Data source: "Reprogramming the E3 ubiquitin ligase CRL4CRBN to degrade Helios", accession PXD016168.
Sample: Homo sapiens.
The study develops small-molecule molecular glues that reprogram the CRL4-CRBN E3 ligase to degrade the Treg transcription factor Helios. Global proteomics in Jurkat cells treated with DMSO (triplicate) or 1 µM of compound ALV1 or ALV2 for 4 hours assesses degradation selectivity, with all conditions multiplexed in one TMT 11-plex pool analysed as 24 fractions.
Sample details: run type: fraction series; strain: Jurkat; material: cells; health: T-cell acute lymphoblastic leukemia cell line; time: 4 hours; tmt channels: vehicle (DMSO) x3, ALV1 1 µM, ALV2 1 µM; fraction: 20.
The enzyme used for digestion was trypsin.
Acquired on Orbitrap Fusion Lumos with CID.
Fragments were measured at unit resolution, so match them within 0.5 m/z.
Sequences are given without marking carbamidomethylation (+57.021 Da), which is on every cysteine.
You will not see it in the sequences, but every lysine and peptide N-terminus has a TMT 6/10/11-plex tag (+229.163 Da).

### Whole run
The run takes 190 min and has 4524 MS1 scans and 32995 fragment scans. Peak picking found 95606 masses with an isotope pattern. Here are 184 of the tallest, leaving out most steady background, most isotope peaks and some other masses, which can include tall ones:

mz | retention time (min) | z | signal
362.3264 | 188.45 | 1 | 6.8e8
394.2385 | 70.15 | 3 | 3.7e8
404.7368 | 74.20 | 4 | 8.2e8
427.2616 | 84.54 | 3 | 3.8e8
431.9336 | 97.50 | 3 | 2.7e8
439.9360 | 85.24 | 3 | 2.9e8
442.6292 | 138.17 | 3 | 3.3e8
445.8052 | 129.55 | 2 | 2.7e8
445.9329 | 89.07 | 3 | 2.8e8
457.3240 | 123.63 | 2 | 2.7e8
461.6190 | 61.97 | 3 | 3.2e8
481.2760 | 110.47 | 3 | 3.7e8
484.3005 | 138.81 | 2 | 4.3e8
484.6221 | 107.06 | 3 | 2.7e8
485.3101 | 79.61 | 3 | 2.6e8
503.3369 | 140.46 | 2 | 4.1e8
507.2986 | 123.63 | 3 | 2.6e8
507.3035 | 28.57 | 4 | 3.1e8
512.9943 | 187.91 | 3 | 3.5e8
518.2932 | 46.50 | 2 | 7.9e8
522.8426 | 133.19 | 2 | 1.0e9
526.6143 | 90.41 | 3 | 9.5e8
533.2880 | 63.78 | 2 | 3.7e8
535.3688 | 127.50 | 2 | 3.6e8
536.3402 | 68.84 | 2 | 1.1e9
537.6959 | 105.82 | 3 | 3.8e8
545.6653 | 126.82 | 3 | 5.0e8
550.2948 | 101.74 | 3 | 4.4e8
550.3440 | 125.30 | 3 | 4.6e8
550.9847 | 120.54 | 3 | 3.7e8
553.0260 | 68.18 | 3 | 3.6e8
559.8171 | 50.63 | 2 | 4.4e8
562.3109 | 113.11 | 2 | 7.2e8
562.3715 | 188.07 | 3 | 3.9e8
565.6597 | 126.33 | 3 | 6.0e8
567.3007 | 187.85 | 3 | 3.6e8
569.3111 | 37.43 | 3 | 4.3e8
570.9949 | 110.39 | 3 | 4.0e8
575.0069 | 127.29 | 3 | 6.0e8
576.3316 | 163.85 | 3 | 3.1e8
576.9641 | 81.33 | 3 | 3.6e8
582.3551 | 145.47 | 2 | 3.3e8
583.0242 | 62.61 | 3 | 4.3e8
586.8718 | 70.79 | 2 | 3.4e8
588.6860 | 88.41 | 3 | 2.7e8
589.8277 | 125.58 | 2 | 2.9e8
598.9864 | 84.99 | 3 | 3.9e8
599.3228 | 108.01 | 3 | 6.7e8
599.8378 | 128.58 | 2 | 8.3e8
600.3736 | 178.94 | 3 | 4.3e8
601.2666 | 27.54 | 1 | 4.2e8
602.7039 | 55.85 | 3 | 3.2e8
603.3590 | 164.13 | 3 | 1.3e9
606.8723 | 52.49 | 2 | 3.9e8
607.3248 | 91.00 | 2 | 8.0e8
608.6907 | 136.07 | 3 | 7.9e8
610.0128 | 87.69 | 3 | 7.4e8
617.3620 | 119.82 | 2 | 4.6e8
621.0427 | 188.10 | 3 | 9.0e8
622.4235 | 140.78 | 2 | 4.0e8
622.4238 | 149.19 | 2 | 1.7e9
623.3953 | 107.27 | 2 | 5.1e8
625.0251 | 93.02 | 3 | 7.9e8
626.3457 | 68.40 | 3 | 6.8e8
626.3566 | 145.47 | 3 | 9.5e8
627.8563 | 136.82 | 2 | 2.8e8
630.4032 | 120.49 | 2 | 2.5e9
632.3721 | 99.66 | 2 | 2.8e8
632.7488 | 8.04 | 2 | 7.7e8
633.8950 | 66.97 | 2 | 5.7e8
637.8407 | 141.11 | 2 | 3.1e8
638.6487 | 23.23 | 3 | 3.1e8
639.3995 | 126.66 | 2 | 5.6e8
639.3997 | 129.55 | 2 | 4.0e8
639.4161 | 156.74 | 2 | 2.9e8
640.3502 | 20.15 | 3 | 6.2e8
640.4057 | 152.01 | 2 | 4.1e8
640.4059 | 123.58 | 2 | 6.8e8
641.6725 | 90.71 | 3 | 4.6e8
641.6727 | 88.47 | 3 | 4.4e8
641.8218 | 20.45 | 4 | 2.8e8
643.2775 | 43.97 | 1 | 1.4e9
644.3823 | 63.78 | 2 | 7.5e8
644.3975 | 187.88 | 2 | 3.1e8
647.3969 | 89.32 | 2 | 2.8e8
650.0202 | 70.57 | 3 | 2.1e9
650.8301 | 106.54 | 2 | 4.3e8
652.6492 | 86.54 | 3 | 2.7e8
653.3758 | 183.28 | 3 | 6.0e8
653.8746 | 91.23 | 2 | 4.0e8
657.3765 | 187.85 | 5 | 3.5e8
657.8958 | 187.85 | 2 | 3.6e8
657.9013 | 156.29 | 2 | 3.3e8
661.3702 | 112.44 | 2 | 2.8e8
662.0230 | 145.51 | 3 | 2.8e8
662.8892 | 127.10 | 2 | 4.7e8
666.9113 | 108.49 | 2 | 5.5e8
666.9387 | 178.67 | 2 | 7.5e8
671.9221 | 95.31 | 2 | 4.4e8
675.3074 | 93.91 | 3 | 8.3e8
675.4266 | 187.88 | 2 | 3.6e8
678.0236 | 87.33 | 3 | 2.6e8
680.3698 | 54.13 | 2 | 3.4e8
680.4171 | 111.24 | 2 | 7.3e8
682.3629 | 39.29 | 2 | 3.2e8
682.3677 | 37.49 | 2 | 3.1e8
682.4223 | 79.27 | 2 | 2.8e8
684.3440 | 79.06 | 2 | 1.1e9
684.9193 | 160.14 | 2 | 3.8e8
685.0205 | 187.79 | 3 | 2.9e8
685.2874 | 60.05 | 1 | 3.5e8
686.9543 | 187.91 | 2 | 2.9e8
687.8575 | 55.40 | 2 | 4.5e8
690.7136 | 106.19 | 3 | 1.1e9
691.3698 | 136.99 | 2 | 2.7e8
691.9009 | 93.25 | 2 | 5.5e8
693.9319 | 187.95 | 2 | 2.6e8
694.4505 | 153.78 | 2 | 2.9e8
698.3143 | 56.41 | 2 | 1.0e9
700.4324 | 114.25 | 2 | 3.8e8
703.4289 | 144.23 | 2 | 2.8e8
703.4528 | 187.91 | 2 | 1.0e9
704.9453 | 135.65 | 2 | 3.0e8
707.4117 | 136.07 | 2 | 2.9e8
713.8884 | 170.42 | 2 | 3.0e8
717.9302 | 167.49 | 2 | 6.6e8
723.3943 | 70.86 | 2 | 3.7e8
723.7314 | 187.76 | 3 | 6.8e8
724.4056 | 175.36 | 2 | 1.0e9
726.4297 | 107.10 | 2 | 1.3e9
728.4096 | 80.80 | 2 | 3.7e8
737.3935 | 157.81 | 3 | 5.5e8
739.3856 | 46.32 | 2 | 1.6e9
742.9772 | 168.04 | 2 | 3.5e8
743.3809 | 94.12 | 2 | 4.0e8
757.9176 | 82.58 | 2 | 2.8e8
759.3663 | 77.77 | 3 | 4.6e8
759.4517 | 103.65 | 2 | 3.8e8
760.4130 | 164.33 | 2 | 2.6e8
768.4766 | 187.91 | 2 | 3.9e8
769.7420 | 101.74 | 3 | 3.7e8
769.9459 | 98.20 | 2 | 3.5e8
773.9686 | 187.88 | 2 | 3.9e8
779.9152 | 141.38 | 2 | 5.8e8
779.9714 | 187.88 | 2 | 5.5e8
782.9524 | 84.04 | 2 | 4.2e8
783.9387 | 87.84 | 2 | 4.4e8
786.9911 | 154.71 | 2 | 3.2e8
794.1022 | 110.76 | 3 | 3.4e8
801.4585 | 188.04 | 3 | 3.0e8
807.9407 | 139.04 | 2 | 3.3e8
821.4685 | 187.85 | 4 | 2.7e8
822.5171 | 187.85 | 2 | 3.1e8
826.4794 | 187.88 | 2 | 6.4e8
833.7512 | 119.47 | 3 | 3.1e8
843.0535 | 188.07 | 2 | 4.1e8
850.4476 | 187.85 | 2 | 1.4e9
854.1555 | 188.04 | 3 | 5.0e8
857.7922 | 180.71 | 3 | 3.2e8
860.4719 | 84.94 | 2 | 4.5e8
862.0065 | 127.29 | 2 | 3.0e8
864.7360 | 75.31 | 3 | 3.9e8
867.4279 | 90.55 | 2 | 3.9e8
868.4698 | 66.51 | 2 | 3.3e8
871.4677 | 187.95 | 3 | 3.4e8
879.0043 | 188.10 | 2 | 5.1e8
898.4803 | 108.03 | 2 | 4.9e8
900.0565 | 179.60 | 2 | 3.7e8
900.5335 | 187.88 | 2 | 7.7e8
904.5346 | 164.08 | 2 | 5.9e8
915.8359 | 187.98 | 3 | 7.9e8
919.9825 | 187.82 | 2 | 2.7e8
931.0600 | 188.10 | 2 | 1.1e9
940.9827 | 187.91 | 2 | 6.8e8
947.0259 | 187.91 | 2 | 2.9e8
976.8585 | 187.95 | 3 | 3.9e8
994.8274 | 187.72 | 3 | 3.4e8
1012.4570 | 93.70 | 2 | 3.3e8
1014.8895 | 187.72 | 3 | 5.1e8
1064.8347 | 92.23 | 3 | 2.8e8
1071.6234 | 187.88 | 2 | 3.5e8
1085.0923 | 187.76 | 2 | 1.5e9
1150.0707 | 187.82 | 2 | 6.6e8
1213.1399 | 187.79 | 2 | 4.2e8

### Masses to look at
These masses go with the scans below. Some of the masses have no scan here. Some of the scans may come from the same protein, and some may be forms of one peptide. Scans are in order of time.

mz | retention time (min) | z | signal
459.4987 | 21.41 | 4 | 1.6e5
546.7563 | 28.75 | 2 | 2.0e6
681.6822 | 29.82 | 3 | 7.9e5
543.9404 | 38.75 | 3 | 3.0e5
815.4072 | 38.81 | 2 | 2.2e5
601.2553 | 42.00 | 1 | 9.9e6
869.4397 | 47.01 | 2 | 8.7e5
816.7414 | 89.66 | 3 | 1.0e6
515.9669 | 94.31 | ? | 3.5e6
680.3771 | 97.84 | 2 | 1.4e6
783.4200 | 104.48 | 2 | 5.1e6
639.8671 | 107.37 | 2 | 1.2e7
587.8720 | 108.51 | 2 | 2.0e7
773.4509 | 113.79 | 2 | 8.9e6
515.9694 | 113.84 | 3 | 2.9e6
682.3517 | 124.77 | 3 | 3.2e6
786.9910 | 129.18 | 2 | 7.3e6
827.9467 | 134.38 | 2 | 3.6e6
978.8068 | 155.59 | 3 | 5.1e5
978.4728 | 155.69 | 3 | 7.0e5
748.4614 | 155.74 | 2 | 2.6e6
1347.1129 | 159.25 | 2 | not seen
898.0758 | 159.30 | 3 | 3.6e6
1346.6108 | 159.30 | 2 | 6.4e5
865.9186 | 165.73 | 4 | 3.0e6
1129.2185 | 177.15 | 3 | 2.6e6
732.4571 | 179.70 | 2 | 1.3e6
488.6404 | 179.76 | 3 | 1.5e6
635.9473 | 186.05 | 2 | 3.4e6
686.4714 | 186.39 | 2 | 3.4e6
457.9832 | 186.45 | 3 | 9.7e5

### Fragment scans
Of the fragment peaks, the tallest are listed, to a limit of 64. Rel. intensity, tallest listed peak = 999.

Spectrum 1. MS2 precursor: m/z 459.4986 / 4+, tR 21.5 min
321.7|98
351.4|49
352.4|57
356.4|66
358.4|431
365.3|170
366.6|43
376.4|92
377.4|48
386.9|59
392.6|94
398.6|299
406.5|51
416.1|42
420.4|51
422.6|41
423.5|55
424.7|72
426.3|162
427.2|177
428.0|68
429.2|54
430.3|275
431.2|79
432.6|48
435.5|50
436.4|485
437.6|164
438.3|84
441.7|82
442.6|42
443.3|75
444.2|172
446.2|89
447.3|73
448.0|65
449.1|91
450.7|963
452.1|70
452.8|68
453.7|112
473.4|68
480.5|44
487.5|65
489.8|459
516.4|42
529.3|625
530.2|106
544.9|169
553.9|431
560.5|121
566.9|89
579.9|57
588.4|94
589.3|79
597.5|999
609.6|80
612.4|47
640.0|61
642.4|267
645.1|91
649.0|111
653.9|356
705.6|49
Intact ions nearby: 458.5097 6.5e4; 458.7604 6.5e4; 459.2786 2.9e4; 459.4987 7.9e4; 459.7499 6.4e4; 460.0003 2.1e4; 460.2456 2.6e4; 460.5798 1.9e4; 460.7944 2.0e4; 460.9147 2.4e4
Call: EAVLSQSQHSLGGHR, 0.99
From: Speckle targeted PIP5K1A-regulated poly(A) polymerase (TUT1, Q9H6E5)
Peak labels:
- 426.3: y4
- 430.3: b2
- 431.2: b2 13C
- 436.4: y12 3+
- 446.2: y8 2+
- 489.8: y9 2+
- 529.3: b3
- 530.2: b3 13C
- 553.9: y10 2+
- 597.5: y11 2+
- 642.4: b4
- 649.0: b10 2+
- 653.9: y12 2+

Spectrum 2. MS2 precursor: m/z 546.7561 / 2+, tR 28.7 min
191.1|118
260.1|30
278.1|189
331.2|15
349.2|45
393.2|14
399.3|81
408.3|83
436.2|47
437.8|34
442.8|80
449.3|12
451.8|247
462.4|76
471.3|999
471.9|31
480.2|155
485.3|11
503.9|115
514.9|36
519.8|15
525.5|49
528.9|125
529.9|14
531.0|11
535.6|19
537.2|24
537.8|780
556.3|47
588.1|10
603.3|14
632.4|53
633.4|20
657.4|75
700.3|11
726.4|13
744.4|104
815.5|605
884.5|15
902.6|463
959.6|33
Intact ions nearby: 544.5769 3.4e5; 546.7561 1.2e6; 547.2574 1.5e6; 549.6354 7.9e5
Call: YYTSASGD, 0.99
From: Heat shock protein HSP 90-alpha (HSP90AA1, P07900)
Peak labels:
- 191.1: y2
- 260.1: y3-H2O
- 278.1: y3
- 331.2: y4-H2O
- 349.2: y4
- 436.2: y5
- 537.2: y6
- 537.8: p-H2O 2+
- 556.3: b2
- 657.4: b3
- 726.4: b4-H2O
- 744.4: b4
- 815.5: b5
- 884.5: b6-H2O
- 902.6: b6
- 959.6: b7

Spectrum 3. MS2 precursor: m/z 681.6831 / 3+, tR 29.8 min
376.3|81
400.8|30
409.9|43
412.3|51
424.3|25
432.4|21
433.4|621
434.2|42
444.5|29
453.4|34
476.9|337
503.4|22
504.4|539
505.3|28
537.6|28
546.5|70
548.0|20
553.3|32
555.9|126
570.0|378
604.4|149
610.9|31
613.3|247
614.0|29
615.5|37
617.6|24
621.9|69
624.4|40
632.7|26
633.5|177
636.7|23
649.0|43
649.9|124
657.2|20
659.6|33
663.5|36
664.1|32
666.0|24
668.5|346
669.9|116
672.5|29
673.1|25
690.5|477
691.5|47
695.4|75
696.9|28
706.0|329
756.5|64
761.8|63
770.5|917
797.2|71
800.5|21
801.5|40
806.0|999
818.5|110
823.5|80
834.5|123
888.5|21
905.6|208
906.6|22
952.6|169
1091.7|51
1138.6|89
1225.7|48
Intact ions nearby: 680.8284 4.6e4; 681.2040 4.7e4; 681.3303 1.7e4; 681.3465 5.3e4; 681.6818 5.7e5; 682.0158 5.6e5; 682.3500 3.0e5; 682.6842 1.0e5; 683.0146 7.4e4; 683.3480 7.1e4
Call: GHEAAQEWSQGEAGK, 0.99
From: Speckle targeted PIP5K1A-regulated poly(A) polymerase (TUT1, Q9H6E5)
Peak labels:
- 376.3: y1
- 409.9: y6 2+
- 412.3: b6 2+
- 424.3: b2
- 433.4: y2
- 434.2: y2 13C
- 453.4: y7 2+
- 476.9: b7 2+
- 504.4: y3
- 505.3: y3 13C
- 546.5: y8 2+
- 553.3: b3
- 570.0: b8 2+
- 604.4: b9-H2O 2+
- 610.9: y9 2+
- 613.3: b9 2+
- 615.5: y4-H2O
- 624.4: b4
- 633.5: y4
- 668.5: b10-H2O 2+
- 672.5: y5-H2O
- 690.5: y5
- 691.5: y5 13C
- 695.4: b5
- 706.0: b11 2+
- 770.5: b12 2+
- 806.0: b13 2+
- 818.5: y6
- 823.5: b6
- 834.5: b14 2+
- 888.5: y7-NH3
- 905.6: y7
- 906.6: y7 13C
- 952.6: b7
- 1091.7: y8
- 1138.6: b8
- 1225.7: b9

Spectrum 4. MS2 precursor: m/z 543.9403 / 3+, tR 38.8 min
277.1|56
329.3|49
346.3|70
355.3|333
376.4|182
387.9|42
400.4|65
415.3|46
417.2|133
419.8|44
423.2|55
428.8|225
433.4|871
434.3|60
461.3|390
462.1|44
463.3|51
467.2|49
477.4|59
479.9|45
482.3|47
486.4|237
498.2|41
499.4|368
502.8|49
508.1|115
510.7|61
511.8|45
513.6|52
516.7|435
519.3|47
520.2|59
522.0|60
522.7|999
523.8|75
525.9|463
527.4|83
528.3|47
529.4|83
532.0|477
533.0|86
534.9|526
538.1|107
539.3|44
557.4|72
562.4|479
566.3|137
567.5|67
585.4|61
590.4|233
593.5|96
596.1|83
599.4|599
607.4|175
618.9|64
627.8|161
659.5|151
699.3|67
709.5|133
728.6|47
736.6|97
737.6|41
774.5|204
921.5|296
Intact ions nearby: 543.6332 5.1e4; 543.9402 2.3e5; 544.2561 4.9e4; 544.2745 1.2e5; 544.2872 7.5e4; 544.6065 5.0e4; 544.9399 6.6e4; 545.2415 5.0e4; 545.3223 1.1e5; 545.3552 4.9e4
Call: VAVCDM[Oxidation]M[Oxidation]EGK, 0.99
From: Ubiquitin-conjugating enzyme E2 Z (UBE2Z, Q9H832)
Peak labels:
- 329.3: b1
- 355.3: y4 2+
- 376.4: y1
- 387.9: b5 2+
- 400.4: b2
- 428.8: y5 2+
- 433.4: y2
- 434.3: y2 13C
- 461.3: b6 2+
- 486.4: y6 2+
- 499.4: b3
- 525.9: b7-H2O 2+
- 534.9: b7 2+
- 538.1: p-H2O 3+
- 562.4: y3
- 566.3: y7 2+
- 590.4: b8-H2O 2+
- 599.4: b8 2+
- 627.8: b9 2+
- 659.5: b4
- 709.5: y4
- 774.5: b5
- 921.5: b6

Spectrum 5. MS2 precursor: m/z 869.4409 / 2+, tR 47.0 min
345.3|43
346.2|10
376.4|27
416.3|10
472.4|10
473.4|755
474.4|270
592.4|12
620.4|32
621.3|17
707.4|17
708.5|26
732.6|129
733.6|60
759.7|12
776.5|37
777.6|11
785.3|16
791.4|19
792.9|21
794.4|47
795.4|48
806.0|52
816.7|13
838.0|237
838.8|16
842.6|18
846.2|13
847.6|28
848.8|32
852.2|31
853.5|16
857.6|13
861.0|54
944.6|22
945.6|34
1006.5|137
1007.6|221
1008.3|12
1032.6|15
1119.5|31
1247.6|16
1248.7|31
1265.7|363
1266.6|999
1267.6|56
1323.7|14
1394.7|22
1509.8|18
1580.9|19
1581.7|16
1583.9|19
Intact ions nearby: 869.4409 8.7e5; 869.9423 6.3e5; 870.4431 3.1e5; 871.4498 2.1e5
Call: DAGFSSPDGSDPK, 0.99
From: WD repeat-containing protein 48 (WDR48, Q8TAF3)
Peak labels:
- 345.3: b1
- 376.4: y1
- 416.3: b2
- 473.4: y2
- 474.4: y2 13C
- 620.4: b4
- 621.3: b4 13C
- 707.4: b5
- 732.6: y5
- 733.6: y5 13C
- 776.5: b6-H2O
- 777.6: b6-H2O 13C
- 794.4: b6
- 847.6: y6
- 944.6: y7
- 1006.5: b8
- 1248.7: y10-NH3
- 1265.7: y10

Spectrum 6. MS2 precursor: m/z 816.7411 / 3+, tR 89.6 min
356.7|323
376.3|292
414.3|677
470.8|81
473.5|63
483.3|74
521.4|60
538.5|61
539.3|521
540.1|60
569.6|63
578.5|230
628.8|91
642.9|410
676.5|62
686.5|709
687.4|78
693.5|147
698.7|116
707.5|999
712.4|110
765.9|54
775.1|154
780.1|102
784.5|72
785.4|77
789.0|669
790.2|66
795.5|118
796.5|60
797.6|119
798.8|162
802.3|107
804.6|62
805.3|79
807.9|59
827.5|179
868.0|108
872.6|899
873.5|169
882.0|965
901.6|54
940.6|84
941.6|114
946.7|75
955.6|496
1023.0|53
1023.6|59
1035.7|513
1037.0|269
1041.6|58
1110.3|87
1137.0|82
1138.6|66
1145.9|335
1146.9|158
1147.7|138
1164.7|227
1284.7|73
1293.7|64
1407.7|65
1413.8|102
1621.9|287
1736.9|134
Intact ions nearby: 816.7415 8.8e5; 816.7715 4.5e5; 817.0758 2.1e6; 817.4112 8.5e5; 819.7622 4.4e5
Call: RNPDDITNEEYGEFYK, 0.99
From: Heat shock protein HSP 90-alpha (HSP90AA1, P07900)
Peak labels:
- 356.7: b4 2+
- 376.3: y1
- 414.3: b5 2+
- 470.8: b6 2+
- 483.3: b2-NH3
- 539.3: y2
- 578.5: b8 2+
- 642.9: b9 2+
- 686.5: y3
- 687.4: y3 13C
- 698.7: b10-H2O 2+ or b10-NH3 2+
- 707.5: b10 2+
- 712.4: b4
- 780.1: b11-H2O 2+
- 789.0: b11 2+
- 797.6: y4-H2O
- 827.5: b5
- 872.6: y5
- 873.5: y5 13C
- 882.0: b13 2+
- 940.6: b6
- 946.7: b14-H2O 2+
- 955.6: b14 2+
- 1023.0: y15-H2O 2+
- 1035.7: y6
- 1037.0: b15 2+
- 1041.6: b7
- 1138.6: b8-NH3
- 1147.7: y7-NH3
- 1164.7: y7
- 1284.7: b9
- 1293.7: y8
- 1407.7: y9
- 1413.8: b10
- 1621.9: y11
- 1736.9: y12

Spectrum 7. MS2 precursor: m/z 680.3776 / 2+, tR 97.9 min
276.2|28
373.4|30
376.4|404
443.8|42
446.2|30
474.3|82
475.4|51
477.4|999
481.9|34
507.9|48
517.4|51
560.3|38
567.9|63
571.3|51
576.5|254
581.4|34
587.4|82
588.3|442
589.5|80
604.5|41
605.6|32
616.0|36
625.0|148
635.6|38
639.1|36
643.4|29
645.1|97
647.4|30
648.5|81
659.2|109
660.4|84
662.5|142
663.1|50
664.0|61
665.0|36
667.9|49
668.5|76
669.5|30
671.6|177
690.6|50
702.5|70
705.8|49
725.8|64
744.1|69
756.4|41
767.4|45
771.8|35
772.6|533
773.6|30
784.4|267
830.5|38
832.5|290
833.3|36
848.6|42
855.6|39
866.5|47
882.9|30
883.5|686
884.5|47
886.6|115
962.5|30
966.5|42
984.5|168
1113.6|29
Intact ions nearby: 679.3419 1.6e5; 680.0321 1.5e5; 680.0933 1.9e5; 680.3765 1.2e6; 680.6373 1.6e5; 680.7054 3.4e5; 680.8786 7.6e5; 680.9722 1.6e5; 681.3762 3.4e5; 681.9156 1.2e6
Call: no reliable match

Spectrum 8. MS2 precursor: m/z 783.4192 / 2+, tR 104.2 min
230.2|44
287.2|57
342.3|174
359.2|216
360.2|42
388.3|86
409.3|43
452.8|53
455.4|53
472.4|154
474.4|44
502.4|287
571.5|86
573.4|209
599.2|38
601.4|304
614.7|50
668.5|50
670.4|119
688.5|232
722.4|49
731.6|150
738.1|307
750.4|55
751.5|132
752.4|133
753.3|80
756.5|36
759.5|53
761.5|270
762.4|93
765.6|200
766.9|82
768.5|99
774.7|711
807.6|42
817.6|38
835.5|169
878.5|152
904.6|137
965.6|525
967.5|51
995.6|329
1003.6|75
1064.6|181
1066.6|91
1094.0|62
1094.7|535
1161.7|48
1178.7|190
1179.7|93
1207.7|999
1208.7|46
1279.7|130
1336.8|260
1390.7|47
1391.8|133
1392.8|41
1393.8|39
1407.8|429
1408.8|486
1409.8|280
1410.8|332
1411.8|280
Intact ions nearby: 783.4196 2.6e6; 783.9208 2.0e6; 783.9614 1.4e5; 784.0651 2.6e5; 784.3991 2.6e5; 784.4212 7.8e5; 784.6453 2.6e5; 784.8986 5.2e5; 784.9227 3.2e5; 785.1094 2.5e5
Call: GTNVSFCVLPSR, 0.99
From: Synaptojanin-1 (SYNJ1, O43426)
Peak labels:
- 287.2: b1
- 342.3: y3-NH3
- 359.2: y3
- 360.2: y3 13C
- 388.3: b2
- 455.4: y4-NH3
- 472.4: y4
- 474.4: a3
- 502.4: b3
- 571.5: y5
- 573.4: a4
- 601.4: b4
- 670.4: b5-H2O
- 688.5: b5
- 731.6: y6
- 774.7: p-H2O 2+
- 807.6: a6
- 817.6: b6-H2O
- 835.5: b6
- 878.5: y7
- 965.6: y8
- 995.6: b7
- 1064.6: y9
- 1066.6: a8
- 1094.7: b8
- 1161.7: y10-NH3
- 1178.7: y10
- 1179.7: y10 13C
- 1207.7: b9
- 1208.7: b9 13C
- 1279.7: y11
- 1391.8: b11
- 1392.8: b11 13C

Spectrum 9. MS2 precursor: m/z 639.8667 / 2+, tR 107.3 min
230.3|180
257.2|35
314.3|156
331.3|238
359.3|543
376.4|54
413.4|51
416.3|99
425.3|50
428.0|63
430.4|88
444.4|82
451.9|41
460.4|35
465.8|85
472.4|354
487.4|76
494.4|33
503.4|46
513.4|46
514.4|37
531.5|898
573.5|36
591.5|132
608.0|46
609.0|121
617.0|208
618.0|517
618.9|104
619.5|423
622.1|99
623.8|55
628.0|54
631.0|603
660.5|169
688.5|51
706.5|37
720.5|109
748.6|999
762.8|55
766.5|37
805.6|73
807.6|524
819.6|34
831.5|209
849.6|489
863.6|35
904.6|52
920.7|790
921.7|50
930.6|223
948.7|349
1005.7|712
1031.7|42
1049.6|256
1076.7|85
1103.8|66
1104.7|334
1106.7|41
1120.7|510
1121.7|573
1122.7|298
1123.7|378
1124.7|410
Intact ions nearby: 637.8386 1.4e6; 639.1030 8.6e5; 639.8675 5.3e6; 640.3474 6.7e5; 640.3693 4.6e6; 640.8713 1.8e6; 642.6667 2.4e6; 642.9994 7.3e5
Call: ELFETVGVR, 0.99
From: Sacsin (SACS, Q9NZJ4)
Peak labels:
- 314.3: y3-NH3
- 331.3: y3
- 359.3: b1
- 413.4: y4-NH3
- 430.4: y4
- 444.4: a2
- 472.4: b2
- 513.4: y5-H2O
- 531.5: y5
- 591.5: a3
- 619.5: b3
- 631.0: p-H2O 2+
- 660.5: y6
- 720.5: a4
- 748.6: b4
- 807.6: y7
- 831.5: b5-H2O
- 849.6: b5
- 920.7: y8
- 921.7: y8 13C
- 930.6: b6-H2O
- 948.7: b6
- 1005.7: b7
- 1076.7: a8
- 1104.7: b8

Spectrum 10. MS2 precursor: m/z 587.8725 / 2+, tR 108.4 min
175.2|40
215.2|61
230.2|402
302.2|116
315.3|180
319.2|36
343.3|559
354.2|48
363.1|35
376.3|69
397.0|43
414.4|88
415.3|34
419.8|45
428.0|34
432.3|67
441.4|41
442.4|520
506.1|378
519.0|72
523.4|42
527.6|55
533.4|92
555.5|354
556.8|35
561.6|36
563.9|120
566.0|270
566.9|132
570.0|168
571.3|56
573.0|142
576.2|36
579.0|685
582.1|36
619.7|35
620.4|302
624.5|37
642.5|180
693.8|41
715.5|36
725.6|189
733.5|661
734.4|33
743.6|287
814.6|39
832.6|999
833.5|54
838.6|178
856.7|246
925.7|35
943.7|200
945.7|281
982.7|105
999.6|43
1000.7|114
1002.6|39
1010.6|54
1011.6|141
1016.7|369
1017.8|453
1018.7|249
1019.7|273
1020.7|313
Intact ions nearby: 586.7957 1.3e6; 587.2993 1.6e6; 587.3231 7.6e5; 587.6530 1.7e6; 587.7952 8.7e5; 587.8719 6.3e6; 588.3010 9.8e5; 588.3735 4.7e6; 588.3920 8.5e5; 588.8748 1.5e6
Call: LVLSTLSGR, 0.99
From: RNA 3'-terminal phosphate cyclase-like protein (RCL1, Q9Y2P8)
Peak labels:
- 175.2: y1
- 215.2: y2-NH3
- 302.2: y3-NH3
- 315.3: a1
- 319.2: y3
- 343.3: b1
- 414.4: a2
- 432.3: y4
- 442.4: b2
- 527.6: a3
- 533.4: y5
- 555.5: b3
- 579.0: p-H2O 2+
- 620.4: y6
- 624.5: b4-H2O
- 642.5: b4
- 715.5: y7-H2O
- 725.6: b5-H2O
- 733.5: y7
- 734.4: y7 13C
- 743.6: b5
- 814.6: y8-H2O
- 832.6: y8
- 833.5: y8 13C
- 838.6: b6-H2O
- 856.7: b6
- 925.7: b7-H2O
- 943.7: b7
- 982.7: b8-H2O
- 1000.7: b8

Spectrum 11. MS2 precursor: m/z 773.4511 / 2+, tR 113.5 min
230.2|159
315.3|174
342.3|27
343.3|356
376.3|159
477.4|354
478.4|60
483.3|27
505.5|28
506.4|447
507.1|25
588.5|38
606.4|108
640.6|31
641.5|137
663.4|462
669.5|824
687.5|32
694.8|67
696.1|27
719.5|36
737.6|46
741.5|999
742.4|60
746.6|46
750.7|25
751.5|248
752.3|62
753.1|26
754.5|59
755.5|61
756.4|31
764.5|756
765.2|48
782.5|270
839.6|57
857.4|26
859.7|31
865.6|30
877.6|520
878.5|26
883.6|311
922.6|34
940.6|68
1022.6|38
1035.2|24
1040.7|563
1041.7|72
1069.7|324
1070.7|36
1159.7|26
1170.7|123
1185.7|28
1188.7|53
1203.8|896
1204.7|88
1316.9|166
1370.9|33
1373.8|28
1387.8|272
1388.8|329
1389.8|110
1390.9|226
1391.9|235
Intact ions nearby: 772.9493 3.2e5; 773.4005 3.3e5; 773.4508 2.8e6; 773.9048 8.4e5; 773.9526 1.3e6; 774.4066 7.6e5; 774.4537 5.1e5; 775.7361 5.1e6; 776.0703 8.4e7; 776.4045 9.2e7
Call: IYYITGETK, 0.99
From: Heat shock protein HSP 90-alpha (HSP90AA1, P07900) (or a close relative)
Peak labels:
- 315.3: a1
- 343.3: b1
- 376.3: y1
- 477.4: y2
- 506.4: b2
- 588.5: y3-H2O
- 606.4: y3
- 641.5: a3
- 663.4: y4
- 669.5: b3
- 746.6: y5-H2O
- 754.5: a4
- 782.5: b4
- 859.7: y6-H2O
- 865.6: b5-H2O
- 877.6: y6
- 878.5: y6 13C
- 883.6: b5
- 922.6: b6-H2O
- 940.6: b6
- 1022.6: y7-H2O
- 1040.7: y7
- 1069.7: b7
- 1070.7: b7 13C
- 1170.7: b8
- 1185.7: y8-H2O
- 1203.8: y8
- 1204.7: y8 13C

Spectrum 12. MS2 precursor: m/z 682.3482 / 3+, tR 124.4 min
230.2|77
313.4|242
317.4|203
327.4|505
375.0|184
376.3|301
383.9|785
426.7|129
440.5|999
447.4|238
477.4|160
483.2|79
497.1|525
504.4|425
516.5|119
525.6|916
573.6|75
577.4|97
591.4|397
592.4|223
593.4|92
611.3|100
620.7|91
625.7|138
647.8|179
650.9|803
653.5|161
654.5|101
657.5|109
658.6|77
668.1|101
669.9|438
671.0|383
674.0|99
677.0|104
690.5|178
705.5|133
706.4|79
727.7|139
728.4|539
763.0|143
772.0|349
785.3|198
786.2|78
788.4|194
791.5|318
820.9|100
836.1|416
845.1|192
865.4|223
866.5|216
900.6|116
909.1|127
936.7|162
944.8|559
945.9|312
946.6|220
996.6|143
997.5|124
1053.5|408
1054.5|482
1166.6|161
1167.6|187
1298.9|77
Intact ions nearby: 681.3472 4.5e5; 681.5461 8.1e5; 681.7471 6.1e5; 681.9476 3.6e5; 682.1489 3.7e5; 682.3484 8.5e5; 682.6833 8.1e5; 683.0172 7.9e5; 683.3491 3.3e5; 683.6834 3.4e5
Call: ANTHLLLGMCLDACAR, 0.99
From: Tetratricopeptide repeat protein 19, mitochondrial (TTC19, Q6DKK2)
Peak labels:
- 327.4: b4 2+
- 383.9: b5 2+
- 440.5: b6 2+
- 477.4: y4
- 497.1: b7 2+
- 516.5: b3 or b8-H2O 2+
- 525.6: b8 2+
- 653.5: b4
- 705.5: y6
- 706.4: y6 13C
- 727.7: b11 2+
- 785.3: b12 2+
- 820.9: b13 2+
- 865.4: y7
- 900.6: b14 2+
- 996.6: y8
- 1053.5: y9
- 1166.6: y10

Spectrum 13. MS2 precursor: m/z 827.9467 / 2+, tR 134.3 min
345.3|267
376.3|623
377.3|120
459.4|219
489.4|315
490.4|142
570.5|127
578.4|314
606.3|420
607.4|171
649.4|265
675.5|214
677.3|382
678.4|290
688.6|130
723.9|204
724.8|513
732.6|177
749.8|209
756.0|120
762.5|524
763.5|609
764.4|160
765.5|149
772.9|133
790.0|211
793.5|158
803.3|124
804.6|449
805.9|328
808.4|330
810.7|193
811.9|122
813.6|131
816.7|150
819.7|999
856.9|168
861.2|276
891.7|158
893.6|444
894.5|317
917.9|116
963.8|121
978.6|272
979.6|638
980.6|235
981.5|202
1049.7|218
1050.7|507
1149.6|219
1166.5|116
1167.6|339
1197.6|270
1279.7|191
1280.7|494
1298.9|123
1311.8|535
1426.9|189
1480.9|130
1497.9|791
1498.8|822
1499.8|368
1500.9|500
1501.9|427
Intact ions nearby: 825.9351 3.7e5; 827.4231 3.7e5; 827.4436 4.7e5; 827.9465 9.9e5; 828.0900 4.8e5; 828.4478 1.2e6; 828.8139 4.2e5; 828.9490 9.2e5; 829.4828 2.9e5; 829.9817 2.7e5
Call: DNFASESWLK, 0.99
From: Sacsin (SACS, Q9NZJ4)
Peak labels:
- 345.3: b1
- 376.3: y1
- 377.3: y1 13C
- 459.4: b2
- 489.4: y2
- 578.4: a3
- 606.3: b3
- 607.4: b3 13C
- 649.4: a4
- 675.5: y3
- 677.3: b4
- 762.5: y4
- 764.4: b5
- 891.7: y5
- 893.6: b6
- 894.5: b6 13C
- 978.6: y6
- 1049.7: y7
- 1149.6: b8-NH3
- 1166.5: b8
- 1279.7: b9

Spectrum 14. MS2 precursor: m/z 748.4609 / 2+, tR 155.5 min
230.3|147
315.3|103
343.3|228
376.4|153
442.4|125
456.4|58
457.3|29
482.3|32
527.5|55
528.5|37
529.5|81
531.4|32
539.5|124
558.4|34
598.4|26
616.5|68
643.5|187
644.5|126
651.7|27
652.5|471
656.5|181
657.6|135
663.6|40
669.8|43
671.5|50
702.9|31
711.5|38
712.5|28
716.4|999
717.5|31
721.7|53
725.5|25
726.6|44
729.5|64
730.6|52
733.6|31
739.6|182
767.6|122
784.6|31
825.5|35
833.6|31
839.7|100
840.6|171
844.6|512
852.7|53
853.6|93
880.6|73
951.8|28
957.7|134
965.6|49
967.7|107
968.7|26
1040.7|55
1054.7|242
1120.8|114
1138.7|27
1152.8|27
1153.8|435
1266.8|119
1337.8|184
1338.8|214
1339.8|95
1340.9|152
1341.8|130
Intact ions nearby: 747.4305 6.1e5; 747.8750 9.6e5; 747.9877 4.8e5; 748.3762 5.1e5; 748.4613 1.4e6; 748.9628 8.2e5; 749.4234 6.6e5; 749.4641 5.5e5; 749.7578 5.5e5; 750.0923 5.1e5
Call: IVSSLDLYK, 0.99
From: Sacsin (SACS, Q9NZJ4)
Peak labels:
- 315.3: a1
- 343.3: b1
- 376.4: y1
- 442.4: b2
- 529.5: b3
- 539.5: y2
- 598.4: b4-H2O
- 616.5: b4
- 652.5: y3
- 711.5: b5-H2O
- 729.5: b5
- 739.6: p-H2O 2+
- 767.6: y4
- 844.6: b6
- 880.6: y5
- 957.7: b7
- 967.7: y6
- 968.7: y6 13C
- 1054.7: y7
- 1120.8: b8
- 1153.8: y8

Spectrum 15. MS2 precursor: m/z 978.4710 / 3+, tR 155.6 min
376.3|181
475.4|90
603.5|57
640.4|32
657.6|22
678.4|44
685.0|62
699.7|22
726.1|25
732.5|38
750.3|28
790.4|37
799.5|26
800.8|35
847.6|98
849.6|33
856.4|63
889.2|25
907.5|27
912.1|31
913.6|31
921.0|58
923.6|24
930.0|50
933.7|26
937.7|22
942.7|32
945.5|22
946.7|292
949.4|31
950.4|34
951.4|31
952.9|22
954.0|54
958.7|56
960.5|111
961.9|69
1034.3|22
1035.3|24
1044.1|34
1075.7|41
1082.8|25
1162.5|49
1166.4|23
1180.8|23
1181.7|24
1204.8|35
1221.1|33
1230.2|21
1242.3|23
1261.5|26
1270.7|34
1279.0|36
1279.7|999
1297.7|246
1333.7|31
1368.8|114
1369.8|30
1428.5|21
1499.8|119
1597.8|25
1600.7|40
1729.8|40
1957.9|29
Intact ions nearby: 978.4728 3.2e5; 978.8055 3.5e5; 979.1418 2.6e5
Call: LYQECCTIAMTEEVEDEQVK, 0.99
From: Coiled-coil domain-containing protein 82 (CCDC82, Q8N4S0)
Peak labels:
- 376.3: y1
- 475.4: y2
- 603.5: y3
- 732.5: y4
- 750.3: b10 2+
- 847.6: y5
- 921.0: b13-H2O 2+
- 923.6: b5
- 930.0: b13 2+
- 1044.1: b15 2+
- 1075.7: y7
- 1204.8: y8
- 1221.1: b18-H2O 2+
- 1230.2: b18 2+
- 1270.7: b19-H2O 2+
- 1279.7: b19 2+
- 1297.7: b8
- 1333.7: y9
- 1368.8: b9
- 1369.8: b9 13C
- 1499.8: b10
- 1600.7: b11
- 1729.8: b12
- 1957.9: b14

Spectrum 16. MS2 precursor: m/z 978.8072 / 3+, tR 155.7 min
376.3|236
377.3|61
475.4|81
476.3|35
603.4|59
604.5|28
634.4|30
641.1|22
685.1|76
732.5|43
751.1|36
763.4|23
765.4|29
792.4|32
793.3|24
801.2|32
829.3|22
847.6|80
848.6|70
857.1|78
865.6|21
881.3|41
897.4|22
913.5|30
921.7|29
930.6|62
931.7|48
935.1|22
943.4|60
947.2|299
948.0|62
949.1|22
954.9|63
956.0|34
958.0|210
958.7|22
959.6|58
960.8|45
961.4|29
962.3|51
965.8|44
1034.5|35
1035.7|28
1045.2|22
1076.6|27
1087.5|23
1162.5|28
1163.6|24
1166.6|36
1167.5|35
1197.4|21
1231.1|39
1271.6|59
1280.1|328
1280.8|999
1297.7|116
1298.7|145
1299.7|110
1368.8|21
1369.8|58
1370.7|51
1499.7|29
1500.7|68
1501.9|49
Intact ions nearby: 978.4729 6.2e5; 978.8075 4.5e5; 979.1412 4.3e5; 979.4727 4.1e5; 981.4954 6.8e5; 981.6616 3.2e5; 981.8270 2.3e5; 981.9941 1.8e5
Call: LYQECCTIAMTEEVEDEQVK with an M+1 precursor, 0.99
From: Coiled-coil domain-containing protein 82 (CCDC82, Q8N4S0)
Peak labels:
- 376.3: y1
- 377.3: y1 13C
- 475.4: y2
- 476.3: y2 13C
- 603.4: y3
- 604.5: y3 13C
- 634.4: b3
- 732.5: y4
- 763.4: b4
- 847.6: y5
- 1280.1: b19 2+
- 1297.7: b8
- 1368.8: b9
- 1499.7: b10

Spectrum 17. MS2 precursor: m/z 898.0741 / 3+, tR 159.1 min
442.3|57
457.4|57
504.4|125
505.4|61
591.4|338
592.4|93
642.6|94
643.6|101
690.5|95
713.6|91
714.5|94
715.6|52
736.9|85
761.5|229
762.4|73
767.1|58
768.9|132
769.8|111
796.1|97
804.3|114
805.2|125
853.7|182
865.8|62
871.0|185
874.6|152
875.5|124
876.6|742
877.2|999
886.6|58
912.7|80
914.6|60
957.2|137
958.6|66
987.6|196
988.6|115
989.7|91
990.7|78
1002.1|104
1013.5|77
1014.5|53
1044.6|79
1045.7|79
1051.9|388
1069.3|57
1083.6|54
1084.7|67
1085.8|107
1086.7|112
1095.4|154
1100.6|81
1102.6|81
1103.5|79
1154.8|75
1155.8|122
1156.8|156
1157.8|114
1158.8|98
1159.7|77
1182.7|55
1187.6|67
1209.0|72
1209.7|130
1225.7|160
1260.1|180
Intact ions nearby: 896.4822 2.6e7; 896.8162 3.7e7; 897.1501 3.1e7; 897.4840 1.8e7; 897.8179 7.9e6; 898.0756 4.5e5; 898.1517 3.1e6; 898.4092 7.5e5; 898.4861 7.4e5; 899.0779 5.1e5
Call: DGEMVLLDGGCESSCYVSDITR, 0.99
From: Xaa-Pro aminopeptidase 3 (XPNPEP3, Q9NQH7)
Peak labels:
- 504.4: y4
- 591.4: y5
- 592.4: y5 13C
- 690.5: y6
- 761.5: b5
- 762.4: b5 13C
- 796.1: y14 2+
- 853.7: y15 2+ or y7
- 874.6: b6
- 987.6: b7
- 988.6: b7 13C
- 1002.1: b16 2+
- 1013.5: y8
- 1014.5: y8 13C
- 1051.9: b17 2+
- 1083.6: y9-NH3
- 1084.7: b8-H2O
- 1100.6: y9
- 1102.6: b8
- 1159.7: b9
- 1187.6: y10
- 1209.0: b20 2+

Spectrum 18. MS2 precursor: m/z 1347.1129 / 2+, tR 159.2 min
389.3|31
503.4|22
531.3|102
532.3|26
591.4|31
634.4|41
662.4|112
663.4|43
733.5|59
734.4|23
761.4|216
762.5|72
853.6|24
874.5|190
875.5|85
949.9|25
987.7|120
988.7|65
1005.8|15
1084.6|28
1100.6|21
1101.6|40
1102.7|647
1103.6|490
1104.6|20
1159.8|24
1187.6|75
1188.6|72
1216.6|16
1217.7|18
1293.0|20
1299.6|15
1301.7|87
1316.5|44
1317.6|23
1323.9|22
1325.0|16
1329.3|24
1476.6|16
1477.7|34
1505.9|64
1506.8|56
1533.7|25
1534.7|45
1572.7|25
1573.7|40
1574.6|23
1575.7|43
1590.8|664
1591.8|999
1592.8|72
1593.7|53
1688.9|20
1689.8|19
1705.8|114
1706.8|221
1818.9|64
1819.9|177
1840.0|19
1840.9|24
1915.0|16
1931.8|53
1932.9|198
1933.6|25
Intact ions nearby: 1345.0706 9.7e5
Call: DGEMVLLDGGCESSCYVSDITR with an M+1 precursor, 0.99
From: Xaa-Pro aminopeptidase 3 (XPNPEP3, Q9NQH7)
Peak labels:
- 389.3: y3
- 503.4: a3
- 531.3: b3
- 532.3: b3 13C
- 591.4: y5
- 634.4: a4
- 662.4: b4
- 663.4: b4 13C
- 733.5: a5
- 761.4: b5
- 762.5: b5 13C
- 853.6: y7
- 874.5: b6
- 875.5: b6 13C
- 987.7: b7
- 988.7: b7 13C
- 1084.6: b8-H2O
- 1100.6: y9
- 1102.7: b8
- 1103.6: b8 13C
- 1159.8: b9
- 1187.6: y10
- 1216.6: b10
- 1299.6: y11-NH3
- 1477.7: a12
- 1505.9: b12
- 1506.8: b12 13C
- 1533.7: y13
- 1572.7: y14-H2O
- 1573.7: y14-NH3
- 1574.6: y14-NH3 13C
- 1590.8: y14
- 1592.8: b13
- 1593.7: b13 13C
- 1688.9: y15-NH3
- 1689.8: y15-NH3 13C
- 1705.8: y15
- 1818.9: y16
- 1840.0: b15
- 1840.9: b15 13C
- 1931.8: y17

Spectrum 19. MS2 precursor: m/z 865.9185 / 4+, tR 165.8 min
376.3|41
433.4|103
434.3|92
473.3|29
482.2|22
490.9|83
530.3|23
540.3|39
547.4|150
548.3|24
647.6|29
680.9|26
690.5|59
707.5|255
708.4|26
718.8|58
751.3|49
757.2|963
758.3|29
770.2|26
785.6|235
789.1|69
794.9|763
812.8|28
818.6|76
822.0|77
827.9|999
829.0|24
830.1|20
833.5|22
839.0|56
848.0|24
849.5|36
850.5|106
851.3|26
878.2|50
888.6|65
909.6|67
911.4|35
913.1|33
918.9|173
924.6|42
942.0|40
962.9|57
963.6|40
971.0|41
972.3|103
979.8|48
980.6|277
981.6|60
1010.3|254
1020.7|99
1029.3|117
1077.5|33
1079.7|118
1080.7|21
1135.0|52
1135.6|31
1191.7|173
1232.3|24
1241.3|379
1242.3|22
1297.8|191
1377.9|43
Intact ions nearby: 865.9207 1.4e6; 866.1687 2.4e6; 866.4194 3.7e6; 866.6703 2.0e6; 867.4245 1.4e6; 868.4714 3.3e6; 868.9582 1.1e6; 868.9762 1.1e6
Call: QDPYIASMEHHTDWVNDIVLCCNGK, 0.99
From: WD repeat-containing protein 48 (WDR48, Q8TAF3)
Peak labels:
- 376.3: y1
- 433.4: y2
- 473.3: b2
- 490.9: y6 2+
- 540.3: y7 2+
- 547.4: y3
- 548.3: y3 13C
- 690.5: y4-NH3
- 707.5: y4
- 708.4: y4 13C
- 757.2: b17 3+
- 794.9: b18 3+
- 818.6: a5
- 827.9: b19 3+
- 849.5: y5-H2O
- 850.5: y5-NH3
- 851.3: y5-NH3 13C
- 878.2: b13 2+
- 918.9: b21 3+
- 963.6: y6-NH3
- 971.0: b14 2+
- 972.3: b22 3+
- 980.6: y6
- 981.6: y6 13C
- 1010.3: b23 3+
- 1020.7: b15 2+
- 1029.3: b24 3+ or y24-H2O 3+
- 1079.7: y7
- 1080.7: y7 13C
- 1135.6: b8
- 1191.7: b18 2+
- 1241.3: b19 2+
- 1297.8: b20 2+
- 1377.9: b21 2+

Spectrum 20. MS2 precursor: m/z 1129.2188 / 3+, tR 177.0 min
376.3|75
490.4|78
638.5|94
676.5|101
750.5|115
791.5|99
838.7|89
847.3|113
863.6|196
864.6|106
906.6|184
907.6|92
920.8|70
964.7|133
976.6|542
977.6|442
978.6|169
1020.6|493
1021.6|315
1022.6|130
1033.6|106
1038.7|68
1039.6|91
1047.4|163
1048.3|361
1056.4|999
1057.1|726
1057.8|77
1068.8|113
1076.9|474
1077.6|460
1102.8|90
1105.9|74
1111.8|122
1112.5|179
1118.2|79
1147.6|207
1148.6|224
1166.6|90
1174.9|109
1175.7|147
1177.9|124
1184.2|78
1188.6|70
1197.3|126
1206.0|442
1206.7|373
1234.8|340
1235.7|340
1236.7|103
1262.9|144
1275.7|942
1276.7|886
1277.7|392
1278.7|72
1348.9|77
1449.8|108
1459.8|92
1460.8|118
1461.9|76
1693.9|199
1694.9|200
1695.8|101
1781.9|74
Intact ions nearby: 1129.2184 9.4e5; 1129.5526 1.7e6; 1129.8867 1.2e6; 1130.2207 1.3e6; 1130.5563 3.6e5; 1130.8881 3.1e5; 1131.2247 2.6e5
Call: SACSDLLGNQPSSFSGSNLTLNDDWNK, 0.99
From: Synaptojanin-1 (SYNJ1, O43426)
Peak labels:
- 376.3: y1
- 490.4: y2
- 638.5: b10 2+
- 676.5: y3
- 750.5: b5
- 791.5: y4
- 838.7: b14-H2O 2+ or y13-NH3 2+
- 847.3: y13 2+ or b14 2+
- 863.6: b6
- 864.6: b6 13C
- 906.6: y5
- 907.6: y5 13C
- 920.8: y14 2+
- 976.6: b7
- 1020.6: y6
- 1021.6: y6 13C
- 1033.6: b8
- 1056.4: y17 2+
- 1076.9: b19 2+
- 1118.2: b20-H2O 2+
- 1147.6: b9
- 1174.9: b21-H2O 2+
- 1206.0: y20 2+
- 1234.8: y8
- 1275.7: b10
- 1276.7: b10 13C
- 1459.8: b12
- 1693.9: b14
- 1694.9: b14 13C

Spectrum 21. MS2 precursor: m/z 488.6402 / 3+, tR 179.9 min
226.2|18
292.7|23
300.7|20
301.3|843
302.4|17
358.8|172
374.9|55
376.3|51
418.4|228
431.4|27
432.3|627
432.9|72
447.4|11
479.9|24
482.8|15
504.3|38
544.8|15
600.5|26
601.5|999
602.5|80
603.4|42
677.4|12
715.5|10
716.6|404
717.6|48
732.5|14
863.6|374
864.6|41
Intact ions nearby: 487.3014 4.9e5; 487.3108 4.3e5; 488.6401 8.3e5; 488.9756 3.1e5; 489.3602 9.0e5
Call: LIM[Oxidation]LFPQK, 0.99
From: Sacsin (SACS, Q9NZJ4)
Peak labels:
- 301.3: y3 2+
- 358.8: b4 2+
- 374.9: y4 2+
- 376.3: y1
- 431.4: y5 2+
- 432.3: b5 2+
- 504.3: y2
- 601.5: y3
- 602.5: y3 13C
- 716.6: b4
- 717.6: b4 13C
- 863.6: b5
- 864.6: b5 13C

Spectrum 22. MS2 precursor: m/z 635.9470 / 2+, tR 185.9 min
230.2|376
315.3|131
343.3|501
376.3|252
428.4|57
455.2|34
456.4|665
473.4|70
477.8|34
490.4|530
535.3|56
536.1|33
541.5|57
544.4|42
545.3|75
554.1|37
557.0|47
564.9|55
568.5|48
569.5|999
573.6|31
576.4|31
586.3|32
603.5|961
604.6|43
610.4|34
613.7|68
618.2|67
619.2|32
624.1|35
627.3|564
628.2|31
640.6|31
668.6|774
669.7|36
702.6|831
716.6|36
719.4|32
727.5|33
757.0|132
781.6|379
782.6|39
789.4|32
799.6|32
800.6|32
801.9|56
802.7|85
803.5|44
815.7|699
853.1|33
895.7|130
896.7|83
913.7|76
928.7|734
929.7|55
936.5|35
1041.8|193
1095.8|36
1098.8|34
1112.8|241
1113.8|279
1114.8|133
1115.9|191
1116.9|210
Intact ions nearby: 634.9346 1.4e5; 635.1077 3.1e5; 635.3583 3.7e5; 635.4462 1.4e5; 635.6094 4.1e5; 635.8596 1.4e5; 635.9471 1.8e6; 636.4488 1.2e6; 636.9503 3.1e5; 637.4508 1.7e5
Call: LLLVLNK, 0.99
From: Sacsin (SACS, Q9NZJ4) (or a close relative)
Peak labels:
- 315.3: a1
- 343.3: b1
- 376.3: y1
- 428.4: a2
- 456.4: b2
- 473.4: y2-NH3
- 490.4: y2
- 541.5: a3
- 569.5: b3
- 603.5: y3
- 604.6: y3 13C
- 627.3: p-H2O 2+
- 640.6: a4
- 668.6: b4
- 669.7: b4 13C
- 702.6: y4
- 781.6: b5
- 782.6: b5 13C
- 815.7: y5
- 895.7: b6
- 896.7: b6 13C
- 928.7: y6
- 929.7: y6 13C

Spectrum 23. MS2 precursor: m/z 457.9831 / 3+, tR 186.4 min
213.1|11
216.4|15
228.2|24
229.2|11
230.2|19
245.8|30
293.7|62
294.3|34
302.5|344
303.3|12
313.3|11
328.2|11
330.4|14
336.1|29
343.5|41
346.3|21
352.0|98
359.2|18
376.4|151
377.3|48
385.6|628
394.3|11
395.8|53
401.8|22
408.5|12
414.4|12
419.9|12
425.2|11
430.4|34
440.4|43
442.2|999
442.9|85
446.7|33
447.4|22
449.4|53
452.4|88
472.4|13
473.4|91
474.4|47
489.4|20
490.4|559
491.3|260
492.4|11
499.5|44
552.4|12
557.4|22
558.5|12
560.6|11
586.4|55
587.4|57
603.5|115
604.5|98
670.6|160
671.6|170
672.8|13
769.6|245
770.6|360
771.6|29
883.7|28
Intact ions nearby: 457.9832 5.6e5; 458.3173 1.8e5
Compared with scan 22, the neutral mass is about 101.05 Da heavier. Recurring here: that scan's y1, y2 and y3. Moved by the same mass: scan 22's b2 to 557.4 (b3 here), b3 to 670.6 (b4 here), b4 to 769.6 (b5 here).
Call: TLLLVLNK, 0.98
From: Sacsin (SACS, Q9NZJ4) (or a close relative)
Peak labels:
- 245.8: y2 2+
- 302.5: y3 2+
- 352.0: y4 2+
- 376.4: y1
- 377.3: y1 13C
- 385.6: b5 2+
- 442.2: b6 2+
- 452.4: p-H2O 3+
- 473.4: y2-NH3
- 490.4: y2
- 557.4: b3
- 586.4: y3-NH3
- 603.5: y3
- 670.6: b4
- 769.6: b5

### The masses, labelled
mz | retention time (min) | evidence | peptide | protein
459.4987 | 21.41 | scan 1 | EAVLSQSQHSLGGHR | TUT1
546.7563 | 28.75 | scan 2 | YYTSASGD | HSP90AA1
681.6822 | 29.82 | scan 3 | GHEAAQEWSQGEAGK | TUT1
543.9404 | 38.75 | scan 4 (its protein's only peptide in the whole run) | VAVCDM[Oxidation]M[Oxidation]EGK | UBE2Z (rests on one peptide)
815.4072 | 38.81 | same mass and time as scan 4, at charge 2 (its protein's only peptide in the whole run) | VAVCDM[Oxidation]M[Oxidation]EGK | UBE2Z (rests on one peptide)
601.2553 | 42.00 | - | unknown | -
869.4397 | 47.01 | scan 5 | DAGFSSPDGSDPK | WDR48
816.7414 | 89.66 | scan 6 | RNPDDITNEEYGEFYK | HSP90AA1
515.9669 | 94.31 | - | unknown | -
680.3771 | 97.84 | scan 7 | unknown | -
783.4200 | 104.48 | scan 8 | GTNVSFCVLPSR | SYNJ1
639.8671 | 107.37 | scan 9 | ELFETVGVR | SACS
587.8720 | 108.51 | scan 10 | LVLSTLSGR | RCL1
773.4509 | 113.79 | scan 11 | IYYITGETK | HSP90AA1 (or a close relative)
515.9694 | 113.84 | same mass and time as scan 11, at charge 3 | IYYITGETK | HSP90AA1 (or a close relative)
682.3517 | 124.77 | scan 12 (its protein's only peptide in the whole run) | ANTHLLLGMCLDACAR | TTC19 (rests on one peptide)
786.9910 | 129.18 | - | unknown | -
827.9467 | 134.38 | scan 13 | DNFASESWLK | SACS
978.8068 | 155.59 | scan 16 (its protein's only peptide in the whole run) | LYQECCTIAMTEEVEDEQVK with an M+1 precursor | CCDC82 (rests on one peptide)
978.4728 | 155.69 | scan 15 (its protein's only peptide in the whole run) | LYQECCTIAMTEEVEDEQVK | CCDC82 (rests on one peptide)
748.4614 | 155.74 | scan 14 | IVSSLDLYK | SACS
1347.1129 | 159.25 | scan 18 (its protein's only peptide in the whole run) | DGEMVLLDGGCESSCYVSDITR with an M+1 precursor | XPNPEP3 (rests on one peptide)
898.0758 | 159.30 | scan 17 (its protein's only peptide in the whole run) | DGEMVLLDGGCESSCYVSDITR | XPNPEP3 (rests on one peptide)
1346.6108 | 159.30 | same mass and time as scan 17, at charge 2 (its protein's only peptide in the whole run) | DGEMVLLDGGCESSCYVSDITR | XPNPEP3 (rests on one peptide)
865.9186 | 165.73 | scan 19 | QDPYIASMEHHTDWVNDIVLCCNGK | WDR48
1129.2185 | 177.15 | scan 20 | SACSDLLGNQPSSFSGSNLTLNDDWNK | SYNJ1
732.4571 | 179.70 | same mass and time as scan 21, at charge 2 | LIM[Oxidation]LFPQK | SACS
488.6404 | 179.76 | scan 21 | LIM[Oxidation]LFPQK | SACS
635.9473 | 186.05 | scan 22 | LLLVLNK | SACS (or a close relative)
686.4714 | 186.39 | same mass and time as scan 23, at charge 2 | TLLLVLNK | SACS (or a close relative)
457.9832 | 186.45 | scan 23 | TLLLVLNK | SACS (or a close relative)

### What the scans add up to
- Scans 1 and 3: 2 peptides of Speckle targeted PIP5K1A-regulated poly(A) polymerase (TUT1, Q9H6E5). These scans cover residues 106-120 and 742-756 of its 874 residues.
- Scans 2, 6 and 11: 3 peptides of Heat shock protein HSP 90-alpha (HSP90AA1, P07900). These scans cover residues 299-314, 465-472 and 491-499 of its 732 residues. 1 of the peptides could also come from a close relative.
- Scans 5 and 19: 2 peptides of WD repeat-containing protein 48 (WDR48, Q8TAF3). These scans cover residues 64-88 and 447-459 of its 677 residues.
- Scans 8 and 20: 2 peptides of Synaptojanin-1 (SYNJ1, O43426). These scans cover residues 1498-1536 of its 1573 residues.
- Scans 9, 13, 14, 21, 22 and 23: 6 peptides of Sacsin (SACS, Q9NZJ4). These scans cover residues 1130-1137, 2384-2392, 3236-3245, 3961-3968 and 4236-4244 of its 4579 residues. 2 of the peptides could also come from a close relative.